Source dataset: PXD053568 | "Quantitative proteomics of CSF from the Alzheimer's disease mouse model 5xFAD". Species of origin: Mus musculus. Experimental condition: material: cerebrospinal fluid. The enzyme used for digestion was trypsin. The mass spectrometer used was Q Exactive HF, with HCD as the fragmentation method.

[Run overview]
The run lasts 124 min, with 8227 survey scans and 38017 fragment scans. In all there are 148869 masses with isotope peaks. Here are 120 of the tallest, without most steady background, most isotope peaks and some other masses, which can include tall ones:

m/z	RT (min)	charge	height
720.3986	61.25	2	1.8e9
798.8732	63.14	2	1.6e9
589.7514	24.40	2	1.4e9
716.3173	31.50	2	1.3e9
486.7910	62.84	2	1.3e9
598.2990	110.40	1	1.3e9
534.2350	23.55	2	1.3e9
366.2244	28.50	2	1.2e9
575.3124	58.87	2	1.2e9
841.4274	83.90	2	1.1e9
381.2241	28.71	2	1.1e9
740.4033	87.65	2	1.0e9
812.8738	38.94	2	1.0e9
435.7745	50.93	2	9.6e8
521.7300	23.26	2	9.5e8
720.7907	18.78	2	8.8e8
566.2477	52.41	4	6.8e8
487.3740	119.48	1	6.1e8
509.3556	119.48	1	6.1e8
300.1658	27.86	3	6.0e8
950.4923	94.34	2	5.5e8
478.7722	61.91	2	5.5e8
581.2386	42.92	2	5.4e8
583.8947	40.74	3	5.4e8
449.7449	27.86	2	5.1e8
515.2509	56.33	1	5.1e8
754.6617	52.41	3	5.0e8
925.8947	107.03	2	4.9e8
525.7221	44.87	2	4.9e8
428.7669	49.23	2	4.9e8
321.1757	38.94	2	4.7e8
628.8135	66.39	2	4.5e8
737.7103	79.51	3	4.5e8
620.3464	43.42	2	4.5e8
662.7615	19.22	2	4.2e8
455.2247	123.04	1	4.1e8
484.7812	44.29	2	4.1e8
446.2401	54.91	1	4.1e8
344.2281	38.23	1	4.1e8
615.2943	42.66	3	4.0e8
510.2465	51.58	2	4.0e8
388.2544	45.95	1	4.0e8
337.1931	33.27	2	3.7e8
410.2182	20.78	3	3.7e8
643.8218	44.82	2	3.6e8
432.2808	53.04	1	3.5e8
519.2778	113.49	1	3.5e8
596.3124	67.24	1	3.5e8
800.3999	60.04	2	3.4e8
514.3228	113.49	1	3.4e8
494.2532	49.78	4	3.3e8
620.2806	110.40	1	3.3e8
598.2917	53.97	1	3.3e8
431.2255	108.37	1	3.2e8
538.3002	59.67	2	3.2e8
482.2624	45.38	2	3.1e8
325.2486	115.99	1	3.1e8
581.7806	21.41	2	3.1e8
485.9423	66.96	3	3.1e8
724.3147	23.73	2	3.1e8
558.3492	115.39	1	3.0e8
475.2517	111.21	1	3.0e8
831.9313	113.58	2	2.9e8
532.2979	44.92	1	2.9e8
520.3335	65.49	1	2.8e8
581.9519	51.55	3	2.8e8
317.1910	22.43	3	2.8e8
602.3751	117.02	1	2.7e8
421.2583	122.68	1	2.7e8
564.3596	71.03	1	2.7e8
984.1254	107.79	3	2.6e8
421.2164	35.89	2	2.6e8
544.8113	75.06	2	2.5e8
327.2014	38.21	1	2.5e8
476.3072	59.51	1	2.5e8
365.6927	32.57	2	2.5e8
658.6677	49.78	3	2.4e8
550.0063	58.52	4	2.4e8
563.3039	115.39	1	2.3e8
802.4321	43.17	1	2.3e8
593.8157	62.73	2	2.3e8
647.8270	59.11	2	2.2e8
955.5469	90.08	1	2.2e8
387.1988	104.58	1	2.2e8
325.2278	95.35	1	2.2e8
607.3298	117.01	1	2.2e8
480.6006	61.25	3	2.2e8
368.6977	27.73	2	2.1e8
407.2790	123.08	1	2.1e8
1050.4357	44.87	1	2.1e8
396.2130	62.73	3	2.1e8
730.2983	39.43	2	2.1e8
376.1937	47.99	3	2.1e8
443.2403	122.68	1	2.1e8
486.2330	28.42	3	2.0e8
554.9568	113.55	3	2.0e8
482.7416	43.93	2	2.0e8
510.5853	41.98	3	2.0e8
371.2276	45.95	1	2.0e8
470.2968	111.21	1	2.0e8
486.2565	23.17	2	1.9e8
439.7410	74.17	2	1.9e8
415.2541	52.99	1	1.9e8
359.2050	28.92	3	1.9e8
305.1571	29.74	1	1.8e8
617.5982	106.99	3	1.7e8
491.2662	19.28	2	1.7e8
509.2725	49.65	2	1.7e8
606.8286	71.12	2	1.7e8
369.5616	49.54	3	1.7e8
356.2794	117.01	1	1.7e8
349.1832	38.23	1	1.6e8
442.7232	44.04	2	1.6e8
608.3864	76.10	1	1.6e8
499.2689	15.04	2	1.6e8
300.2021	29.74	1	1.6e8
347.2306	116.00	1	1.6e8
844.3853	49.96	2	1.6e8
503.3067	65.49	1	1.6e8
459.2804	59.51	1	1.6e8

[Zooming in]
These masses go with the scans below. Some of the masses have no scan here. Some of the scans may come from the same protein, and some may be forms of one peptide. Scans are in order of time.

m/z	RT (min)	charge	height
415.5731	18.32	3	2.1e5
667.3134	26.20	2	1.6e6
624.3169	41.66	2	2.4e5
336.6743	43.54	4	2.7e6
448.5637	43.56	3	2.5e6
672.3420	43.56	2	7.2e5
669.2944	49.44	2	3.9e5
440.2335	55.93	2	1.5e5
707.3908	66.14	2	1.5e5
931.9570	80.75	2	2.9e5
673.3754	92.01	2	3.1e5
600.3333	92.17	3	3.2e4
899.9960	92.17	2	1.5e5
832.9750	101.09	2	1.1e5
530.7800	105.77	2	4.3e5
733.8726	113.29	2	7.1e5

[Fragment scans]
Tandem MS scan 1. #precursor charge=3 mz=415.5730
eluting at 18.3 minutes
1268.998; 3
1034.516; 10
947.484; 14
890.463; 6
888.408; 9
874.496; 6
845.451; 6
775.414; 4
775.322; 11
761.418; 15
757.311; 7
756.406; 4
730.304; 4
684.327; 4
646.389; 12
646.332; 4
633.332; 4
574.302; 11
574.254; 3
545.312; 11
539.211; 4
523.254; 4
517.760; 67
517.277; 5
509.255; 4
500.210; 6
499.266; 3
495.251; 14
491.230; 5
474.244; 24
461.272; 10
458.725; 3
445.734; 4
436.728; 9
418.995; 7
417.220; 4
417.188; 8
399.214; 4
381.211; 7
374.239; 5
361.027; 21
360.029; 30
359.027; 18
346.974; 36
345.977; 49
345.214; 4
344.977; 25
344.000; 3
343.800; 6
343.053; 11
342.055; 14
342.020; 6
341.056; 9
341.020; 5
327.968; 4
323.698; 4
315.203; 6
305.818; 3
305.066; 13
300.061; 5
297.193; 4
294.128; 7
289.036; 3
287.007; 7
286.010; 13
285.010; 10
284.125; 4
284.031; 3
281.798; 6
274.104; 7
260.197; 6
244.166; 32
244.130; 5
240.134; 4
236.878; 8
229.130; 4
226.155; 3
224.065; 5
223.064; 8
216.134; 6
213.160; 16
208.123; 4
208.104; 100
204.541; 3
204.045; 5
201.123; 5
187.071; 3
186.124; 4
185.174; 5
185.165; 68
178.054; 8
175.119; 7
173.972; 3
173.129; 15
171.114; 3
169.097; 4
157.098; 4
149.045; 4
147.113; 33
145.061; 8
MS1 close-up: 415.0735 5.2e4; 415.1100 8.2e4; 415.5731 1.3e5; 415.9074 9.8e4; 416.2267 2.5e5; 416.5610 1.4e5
Putative peptide: none found

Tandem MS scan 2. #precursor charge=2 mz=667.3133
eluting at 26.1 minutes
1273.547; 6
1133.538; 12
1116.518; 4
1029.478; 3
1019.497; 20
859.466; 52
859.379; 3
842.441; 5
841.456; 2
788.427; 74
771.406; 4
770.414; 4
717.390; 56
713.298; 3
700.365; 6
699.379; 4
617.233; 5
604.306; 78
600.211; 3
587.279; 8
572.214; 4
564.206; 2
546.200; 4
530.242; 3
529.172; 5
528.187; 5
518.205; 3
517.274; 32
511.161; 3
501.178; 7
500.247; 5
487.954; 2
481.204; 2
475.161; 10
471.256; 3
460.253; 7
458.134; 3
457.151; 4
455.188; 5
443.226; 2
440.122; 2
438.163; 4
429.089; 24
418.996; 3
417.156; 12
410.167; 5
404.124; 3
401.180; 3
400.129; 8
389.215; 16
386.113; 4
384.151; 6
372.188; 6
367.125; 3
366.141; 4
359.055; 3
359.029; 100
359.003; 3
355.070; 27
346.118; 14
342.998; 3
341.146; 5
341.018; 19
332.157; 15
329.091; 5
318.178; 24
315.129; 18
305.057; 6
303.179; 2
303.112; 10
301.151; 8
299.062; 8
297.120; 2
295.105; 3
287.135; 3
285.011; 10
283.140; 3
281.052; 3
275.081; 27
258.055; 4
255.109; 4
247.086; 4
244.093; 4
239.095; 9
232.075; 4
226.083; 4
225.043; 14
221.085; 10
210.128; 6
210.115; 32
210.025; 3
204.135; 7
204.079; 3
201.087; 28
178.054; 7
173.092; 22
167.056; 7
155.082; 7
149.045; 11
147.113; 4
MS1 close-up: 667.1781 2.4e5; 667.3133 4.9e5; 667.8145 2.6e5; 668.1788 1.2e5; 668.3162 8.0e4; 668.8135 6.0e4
Putative peptide: AENC(cam)AALSGAANGK
Confidence: almost certain
Source protein: Tetranectin (Clec3b, P43025)
Fragment assignments: 147.11 is y1, 173.09 is a2, 201.09 is b2, 204.08 is internal-C(cam)A-28, 204.14 is y2, 226.08 is internal-EN-18, 232.08 is internal-C(cam)A, 244.09 is internal-EN, 247.09 is internal-NC(cam)-28, 275.08 is internal-NC(cam), 287.14 is a3, 297.12 is b3-18, 301.15 is y3-17, 303.11 is internal-C(cam)AA, 315.13 is b3, 318.18 is y3, 346.12 is internal-NC(cam)A, 372.19 is y4-17, 386.11 is internal-ENC(cam)-18, 389.22 is y4, 404.12 is internal-ENC(cam), 417.16 is internal-NC(cam)AA, 443.23 is y5-17, 457.15 is b4-18, 458.13 is b4-17, 460.25 is y5, 475.16 is b4, 500.25 is y6-17, 517.27 is y6, 518.21 is a5, 528.19 is b5-18, 529.17 is b5-17, 546.20 is b5, 587.28 is y7-17, 600.21 is b6-17, 604.31 is y7, 617.23 is b6, 699.38 is y8-18, 700.37 is y8-17, 713.30 is b7-17, 717.39 is y8, 770.41 is y9-18, 771.41 is y9-17, 788.43 is y9, 841.46 is y10-18, 842.44 is y10-17, 859.47 is y10, 1019.50 is y11, 1116.52 is y12-17, 1133.54 is y12

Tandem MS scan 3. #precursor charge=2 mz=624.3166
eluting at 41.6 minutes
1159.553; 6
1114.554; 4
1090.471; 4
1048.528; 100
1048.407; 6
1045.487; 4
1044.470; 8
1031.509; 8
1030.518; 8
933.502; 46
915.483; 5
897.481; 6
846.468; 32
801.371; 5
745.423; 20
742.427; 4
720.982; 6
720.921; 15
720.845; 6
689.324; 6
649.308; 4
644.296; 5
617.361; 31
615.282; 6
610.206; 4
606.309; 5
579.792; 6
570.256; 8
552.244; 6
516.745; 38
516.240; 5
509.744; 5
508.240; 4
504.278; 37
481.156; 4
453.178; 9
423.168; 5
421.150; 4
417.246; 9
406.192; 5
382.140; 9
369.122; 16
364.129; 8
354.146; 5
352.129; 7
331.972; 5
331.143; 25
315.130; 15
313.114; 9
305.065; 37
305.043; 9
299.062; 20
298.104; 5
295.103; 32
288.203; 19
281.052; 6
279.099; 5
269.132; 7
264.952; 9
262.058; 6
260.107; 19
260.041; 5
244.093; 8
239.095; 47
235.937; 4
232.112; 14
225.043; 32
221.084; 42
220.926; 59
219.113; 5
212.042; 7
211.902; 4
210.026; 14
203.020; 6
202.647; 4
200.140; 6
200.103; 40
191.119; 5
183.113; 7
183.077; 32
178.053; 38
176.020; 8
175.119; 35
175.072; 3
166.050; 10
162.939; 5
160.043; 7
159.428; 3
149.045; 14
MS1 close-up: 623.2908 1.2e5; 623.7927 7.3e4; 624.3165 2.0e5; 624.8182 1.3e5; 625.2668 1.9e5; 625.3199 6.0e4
Putative peptide: AQDSTQLSELR
Confidence: almost certain
Source protein: a variant or close relative of Transmembrane protein 132C (Tmem132c, Q8CEF9)
Fragment assignments: 175.12 is y1, 183.08 is b2-17, 200.10 is b2, 288.20 is y2, 298.10 is b3-17, 315.13 is b3, 417.25 is y3, 504.28 is y4, 579.79 is y10-18^2, 617.36 is y5, 745.42 is y6, 846.47 is y7, 915.48 is y8-18, 933.50 is y8, 1030.52 is y9-18, 1031.51 is y9-17, 1048.53 is y9, 1159.55 is y10-17

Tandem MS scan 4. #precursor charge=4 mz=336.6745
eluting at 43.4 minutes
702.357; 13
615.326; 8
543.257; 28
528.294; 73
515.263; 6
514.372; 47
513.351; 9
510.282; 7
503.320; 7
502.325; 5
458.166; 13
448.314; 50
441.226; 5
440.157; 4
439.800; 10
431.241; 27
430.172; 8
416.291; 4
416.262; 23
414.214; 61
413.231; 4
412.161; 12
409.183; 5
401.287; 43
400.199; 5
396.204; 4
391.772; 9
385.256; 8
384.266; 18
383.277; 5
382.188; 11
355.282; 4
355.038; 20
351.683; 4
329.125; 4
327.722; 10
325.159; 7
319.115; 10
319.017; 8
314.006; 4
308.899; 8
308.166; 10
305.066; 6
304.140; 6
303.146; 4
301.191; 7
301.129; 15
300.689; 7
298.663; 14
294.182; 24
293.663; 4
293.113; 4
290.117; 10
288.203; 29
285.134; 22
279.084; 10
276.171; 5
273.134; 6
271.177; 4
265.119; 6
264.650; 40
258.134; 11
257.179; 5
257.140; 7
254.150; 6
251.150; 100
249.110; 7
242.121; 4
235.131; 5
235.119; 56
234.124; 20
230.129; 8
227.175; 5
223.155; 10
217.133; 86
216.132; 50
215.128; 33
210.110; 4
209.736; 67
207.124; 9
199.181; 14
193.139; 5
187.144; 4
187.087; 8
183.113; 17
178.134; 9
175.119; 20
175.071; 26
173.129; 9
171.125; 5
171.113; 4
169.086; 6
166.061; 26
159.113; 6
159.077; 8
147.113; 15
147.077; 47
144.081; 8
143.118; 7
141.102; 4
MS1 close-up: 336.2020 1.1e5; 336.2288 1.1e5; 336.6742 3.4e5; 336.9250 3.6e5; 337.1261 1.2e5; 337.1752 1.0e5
Putative peptide: LHYEVSSPHFK
Confidence: almost certain
Source protein: Cadherin-13 (Cdh13, Q9WTR5)
Fragment assignments: 147.11 is y1, 223.16 is a2, 251.15 is b2, 264.65 is y4^2, 276.17 is y2-18, 294.18 is y2, 308.17 is y5^2, 351.68 is y6^2, 382.19 is internal-PHF, 396.20 is b3-18, 409.18 is internal-SSPH, 412.16 is internal-HYE-18, 413.23 is y3-18, 414.21 is b3, 430.17 is internal-HYE, 431.24 is y3, 510.28 is y4-18, 515.26 is a4, 528.29 is y4, 543.26 is b4, 615.33 is y5, 702.36 is y6

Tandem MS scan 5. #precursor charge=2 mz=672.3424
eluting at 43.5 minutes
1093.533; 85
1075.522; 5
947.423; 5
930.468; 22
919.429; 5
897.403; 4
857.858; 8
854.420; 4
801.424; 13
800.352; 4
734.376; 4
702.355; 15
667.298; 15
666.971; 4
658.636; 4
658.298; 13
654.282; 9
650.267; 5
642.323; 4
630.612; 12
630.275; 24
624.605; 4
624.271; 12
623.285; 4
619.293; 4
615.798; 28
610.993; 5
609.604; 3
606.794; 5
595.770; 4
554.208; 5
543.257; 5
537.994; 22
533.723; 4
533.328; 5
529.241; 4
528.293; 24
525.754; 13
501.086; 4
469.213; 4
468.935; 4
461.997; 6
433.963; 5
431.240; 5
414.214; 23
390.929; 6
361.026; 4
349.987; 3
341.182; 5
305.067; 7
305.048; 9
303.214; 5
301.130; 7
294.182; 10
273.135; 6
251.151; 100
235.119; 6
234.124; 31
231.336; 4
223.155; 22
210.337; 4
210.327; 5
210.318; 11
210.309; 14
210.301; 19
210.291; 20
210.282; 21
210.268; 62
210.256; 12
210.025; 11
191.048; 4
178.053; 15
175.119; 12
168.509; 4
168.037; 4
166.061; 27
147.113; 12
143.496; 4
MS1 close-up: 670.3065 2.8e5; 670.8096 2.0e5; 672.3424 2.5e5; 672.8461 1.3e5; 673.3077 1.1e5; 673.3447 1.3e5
Same neutral mass as scan 4, at another charge and at about the same time. The peaks in common include scan 4's b2, b3, b4, y1, y2, y3, y4 and y6.
Putative peptide: LHYEVSSPHFK
Confidence: almost certain
Source protein: Cadherin-13 (Cdh13, Q9WTR5)
Fragment assignments: 147.11 is y1, 223.16 is a2, 235.12 is internal-PH, 251.15 is b2, 273.14 is internal-HY-28, 294.18 is y2, 301.13 is internal-HY, 414.21 is b3, 431.24 is y3, 525.75 is b9^2, 528.29 is y4, 529.24 is internal-HYEV, 543.26 is b4, 606.79 is y10-18^2, 615.80 is y10^2, 642.32 is b5, 702.36 is y6, 801.42 is y7, 930.47 is y8, 1075.52 is y9-18, 1093.53 is y9

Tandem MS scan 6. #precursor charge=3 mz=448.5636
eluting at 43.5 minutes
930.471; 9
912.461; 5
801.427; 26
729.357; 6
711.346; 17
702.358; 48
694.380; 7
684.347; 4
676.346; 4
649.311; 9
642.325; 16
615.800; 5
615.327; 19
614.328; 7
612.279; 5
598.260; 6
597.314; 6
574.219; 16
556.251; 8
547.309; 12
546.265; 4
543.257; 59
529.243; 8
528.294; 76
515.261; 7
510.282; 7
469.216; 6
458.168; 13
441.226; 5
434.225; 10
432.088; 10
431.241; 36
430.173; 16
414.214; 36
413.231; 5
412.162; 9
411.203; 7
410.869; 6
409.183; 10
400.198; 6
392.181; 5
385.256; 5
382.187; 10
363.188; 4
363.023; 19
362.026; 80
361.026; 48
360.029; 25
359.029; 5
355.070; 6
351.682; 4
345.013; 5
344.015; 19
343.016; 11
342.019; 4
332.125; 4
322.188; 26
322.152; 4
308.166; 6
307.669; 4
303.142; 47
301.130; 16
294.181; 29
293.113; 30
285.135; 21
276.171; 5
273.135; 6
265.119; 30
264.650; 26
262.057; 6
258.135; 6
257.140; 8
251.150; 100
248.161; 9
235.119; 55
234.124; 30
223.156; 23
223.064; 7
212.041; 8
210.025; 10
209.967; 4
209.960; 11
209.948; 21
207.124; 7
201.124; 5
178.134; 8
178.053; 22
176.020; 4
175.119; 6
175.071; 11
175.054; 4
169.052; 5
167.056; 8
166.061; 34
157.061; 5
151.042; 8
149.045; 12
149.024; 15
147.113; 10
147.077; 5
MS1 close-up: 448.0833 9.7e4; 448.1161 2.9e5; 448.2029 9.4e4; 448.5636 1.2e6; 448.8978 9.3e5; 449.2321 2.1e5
The same neutral mass as scan 4, at another charge and at about the same time. Shared peaks include scan 4's y2, y3, y4, y4^2, y5, y5^2, y6 and y6^2.
Putative peptide: LHYEVSSPHFK
Confidence: almost certain
Source protein: Cadherin-13 (Cdh13, Q9WTR5)
Fragment assignments: 147.11 is y1, 223.16 is a2, 251.15 is b2, 264.65 is y4^2, 276.17 is y2-18, 294.18 is y2, 308.17 is y5^2, 322.15 is internal-SPH, 351.68 is y6^2, 382.19 is internal-PHF, 392.18 is internal-YEV, 409.18 is internal-SSPH, 410.87 is y10^3, 411.20 is y10^3 isotope, 412.16 is internal-HYE-18, 413.23 is y3-18, 414.21 is b3, 430.17 is internal-HYE, 431.24 is y3, 510.28 is y4-18, 515.26 is a4, 528.29 is y4, 529.24 is internal-HYEV, 543.26 is b4, 597.31 is y5-18, 614.33 is a5, 615.33 is y5, 615.80 is y10^2, 642.33 is b5, 684.35 is y6-18, 702.36 is y6, 711.35 is b6-18, 729.36 is b6, 801.43 is y7, 912.46 is y8-18, 930.47 is y8

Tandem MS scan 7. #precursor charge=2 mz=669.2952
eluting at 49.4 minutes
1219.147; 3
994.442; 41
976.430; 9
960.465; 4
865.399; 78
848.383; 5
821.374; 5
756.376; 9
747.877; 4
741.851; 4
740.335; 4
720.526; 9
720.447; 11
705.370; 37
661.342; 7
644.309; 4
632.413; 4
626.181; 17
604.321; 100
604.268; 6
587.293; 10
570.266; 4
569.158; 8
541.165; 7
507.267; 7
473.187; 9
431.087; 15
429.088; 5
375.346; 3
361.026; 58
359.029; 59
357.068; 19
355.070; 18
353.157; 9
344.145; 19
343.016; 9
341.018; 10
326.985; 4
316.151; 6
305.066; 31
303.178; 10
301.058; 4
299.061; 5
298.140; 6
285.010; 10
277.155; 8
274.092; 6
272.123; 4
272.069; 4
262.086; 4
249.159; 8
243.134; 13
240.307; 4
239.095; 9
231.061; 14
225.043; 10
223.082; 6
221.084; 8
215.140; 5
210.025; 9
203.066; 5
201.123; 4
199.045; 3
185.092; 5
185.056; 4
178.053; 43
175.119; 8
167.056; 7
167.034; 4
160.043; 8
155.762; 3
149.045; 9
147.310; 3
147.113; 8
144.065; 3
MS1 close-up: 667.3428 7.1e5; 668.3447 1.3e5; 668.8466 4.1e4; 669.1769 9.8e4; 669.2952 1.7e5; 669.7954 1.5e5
Putative peptide: DDLEC(cam)TPGFQR
Confidence: almost certain
Source protein: Cadherin-13 (Cdh13, Q9WTR5)
Fragment assignments: 175.12 is y1, 203.07 is a2, 231.06 is b2, 303.18 is y2, 316.15 is a3, 344.15 is b3, 473.19 is b4, 507.27 is y4, 587.29 is y5-17, 604.32 is y5, 705.37 is y6, 865.40 is y7, 976.43 is y8-18, 994.44 is y8

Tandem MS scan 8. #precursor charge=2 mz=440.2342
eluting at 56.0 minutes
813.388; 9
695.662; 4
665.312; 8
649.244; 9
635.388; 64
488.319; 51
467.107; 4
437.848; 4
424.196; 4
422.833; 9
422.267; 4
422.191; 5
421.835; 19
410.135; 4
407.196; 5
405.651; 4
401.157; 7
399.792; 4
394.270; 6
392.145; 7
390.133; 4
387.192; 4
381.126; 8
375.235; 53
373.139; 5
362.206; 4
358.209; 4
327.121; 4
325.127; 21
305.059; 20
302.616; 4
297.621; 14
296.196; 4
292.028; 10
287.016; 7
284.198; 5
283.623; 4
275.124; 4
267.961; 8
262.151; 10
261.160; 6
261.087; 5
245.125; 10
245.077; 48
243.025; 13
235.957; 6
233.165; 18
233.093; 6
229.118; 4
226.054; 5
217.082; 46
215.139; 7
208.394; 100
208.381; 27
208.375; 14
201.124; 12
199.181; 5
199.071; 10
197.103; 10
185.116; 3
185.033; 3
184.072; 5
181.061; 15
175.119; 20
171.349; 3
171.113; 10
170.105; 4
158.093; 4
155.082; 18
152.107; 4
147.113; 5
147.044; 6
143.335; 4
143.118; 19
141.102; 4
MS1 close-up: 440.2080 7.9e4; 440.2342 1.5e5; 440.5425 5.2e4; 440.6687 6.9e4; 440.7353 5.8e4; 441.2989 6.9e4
Putative peptide: DEFIISR
Confidence: almost certain
Source protein: IgM heavy chain VDJ region (X5J5L6)
Fragment assignments: 158.09 is y1-17, 175.12 is y1, 217.08 is a2, 245.08 is b2, 245.13 is y2-17, 262.15 is y2, 358.21 is y3-17, 375.24 is y3, 392.15 is b3, 488.32 is y4, 635.39 is y5

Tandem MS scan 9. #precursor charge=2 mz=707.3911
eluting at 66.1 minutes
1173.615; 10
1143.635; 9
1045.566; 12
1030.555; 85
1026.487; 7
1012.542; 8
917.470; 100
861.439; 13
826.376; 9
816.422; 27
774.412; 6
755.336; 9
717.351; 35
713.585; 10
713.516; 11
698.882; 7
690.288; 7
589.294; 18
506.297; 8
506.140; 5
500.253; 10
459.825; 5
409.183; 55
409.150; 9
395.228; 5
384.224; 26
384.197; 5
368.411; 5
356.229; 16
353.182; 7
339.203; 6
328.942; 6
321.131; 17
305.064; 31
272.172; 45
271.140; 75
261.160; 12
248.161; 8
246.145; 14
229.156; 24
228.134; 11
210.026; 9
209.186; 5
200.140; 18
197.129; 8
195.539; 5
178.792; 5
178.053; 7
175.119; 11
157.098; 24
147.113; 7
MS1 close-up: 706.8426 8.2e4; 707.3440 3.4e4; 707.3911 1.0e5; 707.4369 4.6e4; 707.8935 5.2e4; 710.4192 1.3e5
Putative peptide: GVNILTVQTSEPR
Confidence: almost certain
Source protein: Transmembrane protein 132C (Tmem132c, Q8CEF9)
Fragment assignments: 157.10 is b2, 175.12 is y1, 200.14 is internal-NI-28, 228.13 is internal-NI, 271.14 is b3, 272.17 is y2, 356.23 is a4, 384.22 is b4, 589.29 is y5, 698.88 is precursor-17^2, 717.35 is y6, 816.42 is y7, 917.47 is y8, 1012.54 is y9-18, 1030.56 is y9, 1143.64 is y10

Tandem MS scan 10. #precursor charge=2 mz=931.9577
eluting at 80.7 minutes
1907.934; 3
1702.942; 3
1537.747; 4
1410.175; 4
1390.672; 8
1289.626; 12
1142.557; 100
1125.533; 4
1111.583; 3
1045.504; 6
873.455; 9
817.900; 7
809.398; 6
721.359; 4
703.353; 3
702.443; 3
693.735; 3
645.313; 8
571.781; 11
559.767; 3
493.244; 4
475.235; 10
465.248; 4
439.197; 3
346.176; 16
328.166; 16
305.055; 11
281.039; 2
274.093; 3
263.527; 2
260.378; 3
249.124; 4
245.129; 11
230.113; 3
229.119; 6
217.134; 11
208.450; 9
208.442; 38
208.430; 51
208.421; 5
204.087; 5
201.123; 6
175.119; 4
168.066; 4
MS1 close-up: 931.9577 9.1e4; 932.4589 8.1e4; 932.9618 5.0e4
Putative peptide: VEPFTFPGDNTGVNNVR
Confidence: almost certain
Source protein: Vitelline membrane outer layer protein 1 homolog (Vmo1, Q5SXG7)
Fragment assignments: 175.12 is y1, 201.12 is a2, 217.13 is internal-PF-28, 229.12 is b2, 245.13 is internal-PF, 249.12 is internal-FT, 328.17 is internal-PFT-18, 346.18 is internal-PFT, 493.24 is internal-PFTF, 571.78 is y11^2, 645.31 is y12^2, 703.35 is b6-18, 721.36 is b6, 817.90 is y15^2, 873.46 is y8, 1045.50 is y10, 1125.53 is y11-17, 1142.56 is y11, 1289.63 is y12, 1390.67 is y13, 1537.75 is y14

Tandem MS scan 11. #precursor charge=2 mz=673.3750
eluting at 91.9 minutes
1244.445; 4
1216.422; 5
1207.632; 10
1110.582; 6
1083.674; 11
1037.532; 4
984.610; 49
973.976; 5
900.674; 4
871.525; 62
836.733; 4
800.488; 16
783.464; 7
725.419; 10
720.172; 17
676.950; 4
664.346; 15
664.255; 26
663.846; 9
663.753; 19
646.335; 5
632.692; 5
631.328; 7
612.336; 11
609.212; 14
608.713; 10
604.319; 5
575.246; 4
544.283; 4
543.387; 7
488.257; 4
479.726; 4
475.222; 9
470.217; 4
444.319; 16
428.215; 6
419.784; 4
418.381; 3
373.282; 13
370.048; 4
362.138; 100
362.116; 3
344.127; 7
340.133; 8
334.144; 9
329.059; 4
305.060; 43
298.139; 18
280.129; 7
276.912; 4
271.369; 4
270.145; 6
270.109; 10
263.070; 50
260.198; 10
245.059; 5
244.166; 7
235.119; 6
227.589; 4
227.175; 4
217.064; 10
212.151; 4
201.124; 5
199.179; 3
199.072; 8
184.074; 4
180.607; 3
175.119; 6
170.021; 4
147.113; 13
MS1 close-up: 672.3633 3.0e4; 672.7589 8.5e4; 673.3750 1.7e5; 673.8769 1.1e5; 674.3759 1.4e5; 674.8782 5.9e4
Putative peptide: M(ox)DVLAQEVALLK
Confidence: almost certain
Source protein: Tetranectin (Clec3b, P43025)
Fragment assignments: 147.11 is y1, 199.07 is b2-64, 199.18 is internal-LL-28, 227.18 is internal-LL, 245.06 is b2-18, 260.20 is y2, 263.07 is b2, 298.14 is b3-64, 334.14 is a3, 344.13 is b3-18, 362.14 is b3, 373.28 is y3, 428.22 is internal-AQEV, 444.32 is y4, 475.22 is b4, 543.39 is y5, 783.46 is y7-17, 800.49 is y7, 871.53 is y8, 984.61 is y9, 1083.67 is y10

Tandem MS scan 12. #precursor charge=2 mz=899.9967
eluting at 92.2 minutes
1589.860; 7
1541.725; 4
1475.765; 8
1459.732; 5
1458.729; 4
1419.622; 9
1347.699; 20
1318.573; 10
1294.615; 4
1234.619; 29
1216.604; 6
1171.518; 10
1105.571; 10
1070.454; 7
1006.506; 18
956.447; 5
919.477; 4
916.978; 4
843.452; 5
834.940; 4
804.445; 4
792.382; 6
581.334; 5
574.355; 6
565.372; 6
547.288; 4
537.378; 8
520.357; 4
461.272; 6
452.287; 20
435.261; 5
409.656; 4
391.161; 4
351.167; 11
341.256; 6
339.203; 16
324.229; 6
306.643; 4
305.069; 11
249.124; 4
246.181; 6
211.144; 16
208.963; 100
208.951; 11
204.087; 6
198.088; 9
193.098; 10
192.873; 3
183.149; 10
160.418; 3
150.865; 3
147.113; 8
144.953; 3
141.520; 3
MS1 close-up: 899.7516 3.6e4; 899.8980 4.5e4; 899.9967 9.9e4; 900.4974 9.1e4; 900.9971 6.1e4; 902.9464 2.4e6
Putative peptide: LPLQIEVSDTELSQVK
Confidence: almost certain
Source protein: Transmembrane protein 132C (Tmem132c, Q8CEF9)
Fragment assignments: 147.11 is y1, 183.15 is a2, 211.14 is b2, 246.18 is y2, 324.23 is b3, 339.20 is internal-PLQ, 435.26 is b4-17, 452.29 is b4, 461.27 is y4, 537.38 is a5, 565.37 is b5, 574.36 is y5, 581.33 is internal-PLQIE, 804.45 is y7, 834.94 is y15-17^2, 843.45 is y15^2, 919.48 is y8, 1006.51 is y9, 1105.57 is y10, 1216.60 is y11-18, 1234.62 is y11, 1347.70 is y12, 1458.73 is y13-17, 1459.73 is y13-17 isotope, 1475.77 is y13

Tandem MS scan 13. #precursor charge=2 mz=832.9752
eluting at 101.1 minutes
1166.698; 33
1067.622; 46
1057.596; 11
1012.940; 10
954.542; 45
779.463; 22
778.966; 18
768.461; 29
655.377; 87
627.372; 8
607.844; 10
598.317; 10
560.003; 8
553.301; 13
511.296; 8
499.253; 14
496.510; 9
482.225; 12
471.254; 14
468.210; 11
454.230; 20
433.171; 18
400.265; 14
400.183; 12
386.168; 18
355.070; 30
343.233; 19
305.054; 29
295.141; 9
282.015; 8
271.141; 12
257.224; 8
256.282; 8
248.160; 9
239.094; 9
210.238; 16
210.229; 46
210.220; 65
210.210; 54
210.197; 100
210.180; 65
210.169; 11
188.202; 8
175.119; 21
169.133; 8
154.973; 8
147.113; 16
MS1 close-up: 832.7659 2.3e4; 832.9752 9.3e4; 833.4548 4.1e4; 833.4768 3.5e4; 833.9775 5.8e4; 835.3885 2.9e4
Putative peptide: LDGNVVIWLPSQPVK
Confidence: almost certain
Source protein: Transmembrane protein 132C (Tmem132c, Q8CEF9)
Fragment assignments: 147.11 is y1, 271.14 is internal-GNV, 343.23 is y3, 386.17 is internal-DGNV, 400.18 is b4, 471.25 is a5, 482.23 is b5-17, 499.25 is b5, 598.32 is b6, 655.38 is y6, 768.46 is y7, 954.54 is y8, 1067.62 is y9, 1166.70 is y10

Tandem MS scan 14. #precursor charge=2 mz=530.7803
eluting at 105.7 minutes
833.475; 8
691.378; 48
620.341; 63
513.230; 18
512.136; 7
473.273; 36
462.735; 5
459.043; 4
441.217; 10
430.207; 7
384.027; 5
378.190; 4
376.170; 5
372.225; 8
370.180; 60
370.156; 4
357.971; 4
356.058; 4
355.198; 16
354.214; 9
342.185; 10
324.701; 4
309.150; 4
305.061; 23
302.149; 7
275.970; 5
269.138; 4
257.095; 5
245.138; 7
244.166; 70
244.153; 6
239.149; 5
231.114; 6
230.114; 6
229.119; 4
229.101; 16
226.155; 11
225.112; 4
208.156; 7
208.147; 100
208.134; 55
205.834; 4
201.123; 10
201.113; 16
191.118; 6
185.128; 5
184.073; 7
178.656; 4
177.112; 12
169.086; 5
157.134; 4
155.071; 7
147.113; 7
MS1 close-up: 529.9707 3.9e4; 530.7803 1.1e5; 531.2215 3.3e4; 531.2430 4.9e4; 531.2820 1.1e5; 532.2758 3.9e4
Putative peptide: C(pyrocam)LLAFTQPK
Confidence: more likely than not
Source protein: Tetranectin (Clec3b, P43025), if the peptide is right
Fragment assignments: 147.11 is y1, 157.13 is internal-LA-28, 185.13 is internal-LA, 226.16 is y2-18, 229.10 is a2, 230.11 is internal-TQ, 244.17 is y2, 257.10 is b2, 342.19 is a3, 354.21 is y3-18, 355.20 is y3-17, 370.18 is b3, 372.23 is y3, 441.22 is b4, 473.27 is y4, 620.34 is y5, 691.38 is y6

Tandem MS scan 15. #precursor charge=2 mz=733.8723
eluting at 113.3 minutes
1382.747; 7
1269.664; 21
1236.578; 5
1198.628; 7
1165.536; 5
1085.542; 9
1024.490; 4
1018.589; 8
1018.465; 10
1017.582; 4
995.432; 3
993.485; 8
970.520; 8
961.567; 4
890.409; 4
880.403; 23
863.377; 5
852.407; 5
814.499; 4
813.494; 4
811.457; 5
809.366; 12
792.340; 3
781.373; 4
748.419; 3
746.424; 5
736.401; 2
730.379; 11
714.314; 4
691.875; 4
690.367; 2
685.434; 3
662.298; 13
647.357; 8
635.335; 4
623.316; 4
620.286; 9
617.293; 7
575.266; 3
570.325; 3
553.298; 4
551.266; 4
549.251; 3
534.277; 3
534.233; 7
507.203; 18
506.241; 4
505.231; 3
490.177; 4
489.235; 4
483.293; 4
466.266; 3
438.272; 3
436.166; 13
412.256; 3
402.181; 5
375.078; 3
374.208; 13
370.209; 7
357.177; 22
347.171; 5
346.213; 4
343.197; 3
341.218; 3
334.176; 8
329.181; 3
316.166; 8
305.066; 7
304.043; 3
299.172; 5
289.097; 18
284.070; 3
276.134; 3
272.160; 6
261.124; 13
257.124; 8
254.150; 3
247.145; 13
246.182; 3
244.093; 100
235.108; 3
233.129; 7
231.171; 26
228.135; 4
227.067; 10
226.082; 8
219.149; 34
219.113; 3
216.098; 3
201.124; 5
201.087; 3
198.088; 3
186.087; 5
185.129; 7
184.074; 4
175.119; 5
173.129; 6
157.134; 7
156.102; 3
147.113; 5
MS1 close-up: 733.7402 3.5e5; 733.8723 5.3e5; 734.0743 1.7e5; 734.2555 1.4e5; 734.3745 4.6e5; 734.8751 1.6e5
Putative peptide: DQLPYIC(cam)QFAIV
Confidence: almost certain
Source protein: Tetranectin (Clec3b, P43025)
Fragment assignments: 216.10 is a2, 226.08 is b2-18, 227.07 is b2-17, 231.17 is y2, 244.09 is b2, 329.18 is a3, 347.17 is internal-QFA, 357.18 is b3, 374.21 is internal-LPY, 402.18 is internal-IC(cam)Q, 436.17 is internal-C(cam)QF, 507.20 is internal-C(cam)QFA, 549.25 is internal-IC(cam)QF, 617.29 is b5, 662.30 is internal-PYIC(cam)Q, 730.38 is b6, 809.37 is internal-PYIC(cam)QF, 890.41 is b7, 1018.47 is b8, 1165.54 is b9, 1236.58 is b10
Another precursor seems to contribute: VFSLAANLIAIDSHVLC(cam)GAVK/3 at m/z 733.41, with 147.11 is y1, 246.18 is y2, 247.15 is b2, 334.18 is b3, 647.36 is y6, 746.42 is y7, 970.52 is y9, 1085.54 is y10, 1198.63 is y11, 1269.66 is y12, 1382.75 is y13

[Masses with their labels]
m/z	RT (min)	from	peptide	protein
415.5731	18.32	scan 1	not assigned	-
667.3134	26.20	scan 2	AENC(cam)AALSGAANGK	Clec3b
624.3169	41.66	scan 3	AQDSTQLSELR	a variant or close relative of Tmem132c
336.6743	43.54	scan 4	LHYEVSSPHFK	Cdh13
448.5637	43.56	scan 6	LHYEVSSPHFK	Cdh13
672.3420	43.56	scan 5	LHYEVSSPHFK	Cdh13
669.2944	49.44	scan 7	DDLEC(cam)TPGFQR	Cdh13
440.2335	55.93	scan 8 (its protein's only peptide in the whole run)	DEFIISR	IgM heavy chain VDJ region (X5J5L6) (rests on one peptide)
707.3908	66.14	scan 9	GVNILTVQTSEPR	Tmem132c
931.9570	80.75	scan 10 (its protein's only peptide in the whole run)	VEPFTFPGDNTGVNNVR	Vmo1 (rests on one peptide)
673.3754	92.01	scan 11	M(ox)DVLAQEVALLK	Clec3b
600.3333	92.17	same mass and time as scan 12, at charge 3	LPLQIEVSDTELSQVK	Tmem132c
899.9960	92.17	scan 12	LPLQIEVSDTELSQVK	Tmem132c
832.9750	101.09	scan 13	LDGNVVIWLPSQPVK	Tmem132c
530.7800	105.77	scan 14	C(pyrocam)LLAFTQPK (uncertain)	Clec3b, if the peptide is right
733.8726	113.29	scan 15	DQLPYIC(cam)QFAIV	Clec3b

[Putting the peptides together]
- Scans 2, 11 and 15: 3 peptides of Tetranectin (Clec3b, P43025). These scans cover residues 51-62, 170-183 and 191-202 of its 202 residues. Scan 14 may belong here too.
- Scans 3, 9, 12 and 13: 4 peptides of Transmembrane protein 132C (Tmem132c, Q8CEF9) or of its close relatives.
- Scans 4, 5, 6 and 7: 2 peptides of Cadherin-13 (Cdh13, Q9WTR5). These scans cover residues 23-33 and 64-74 of its 714 residues.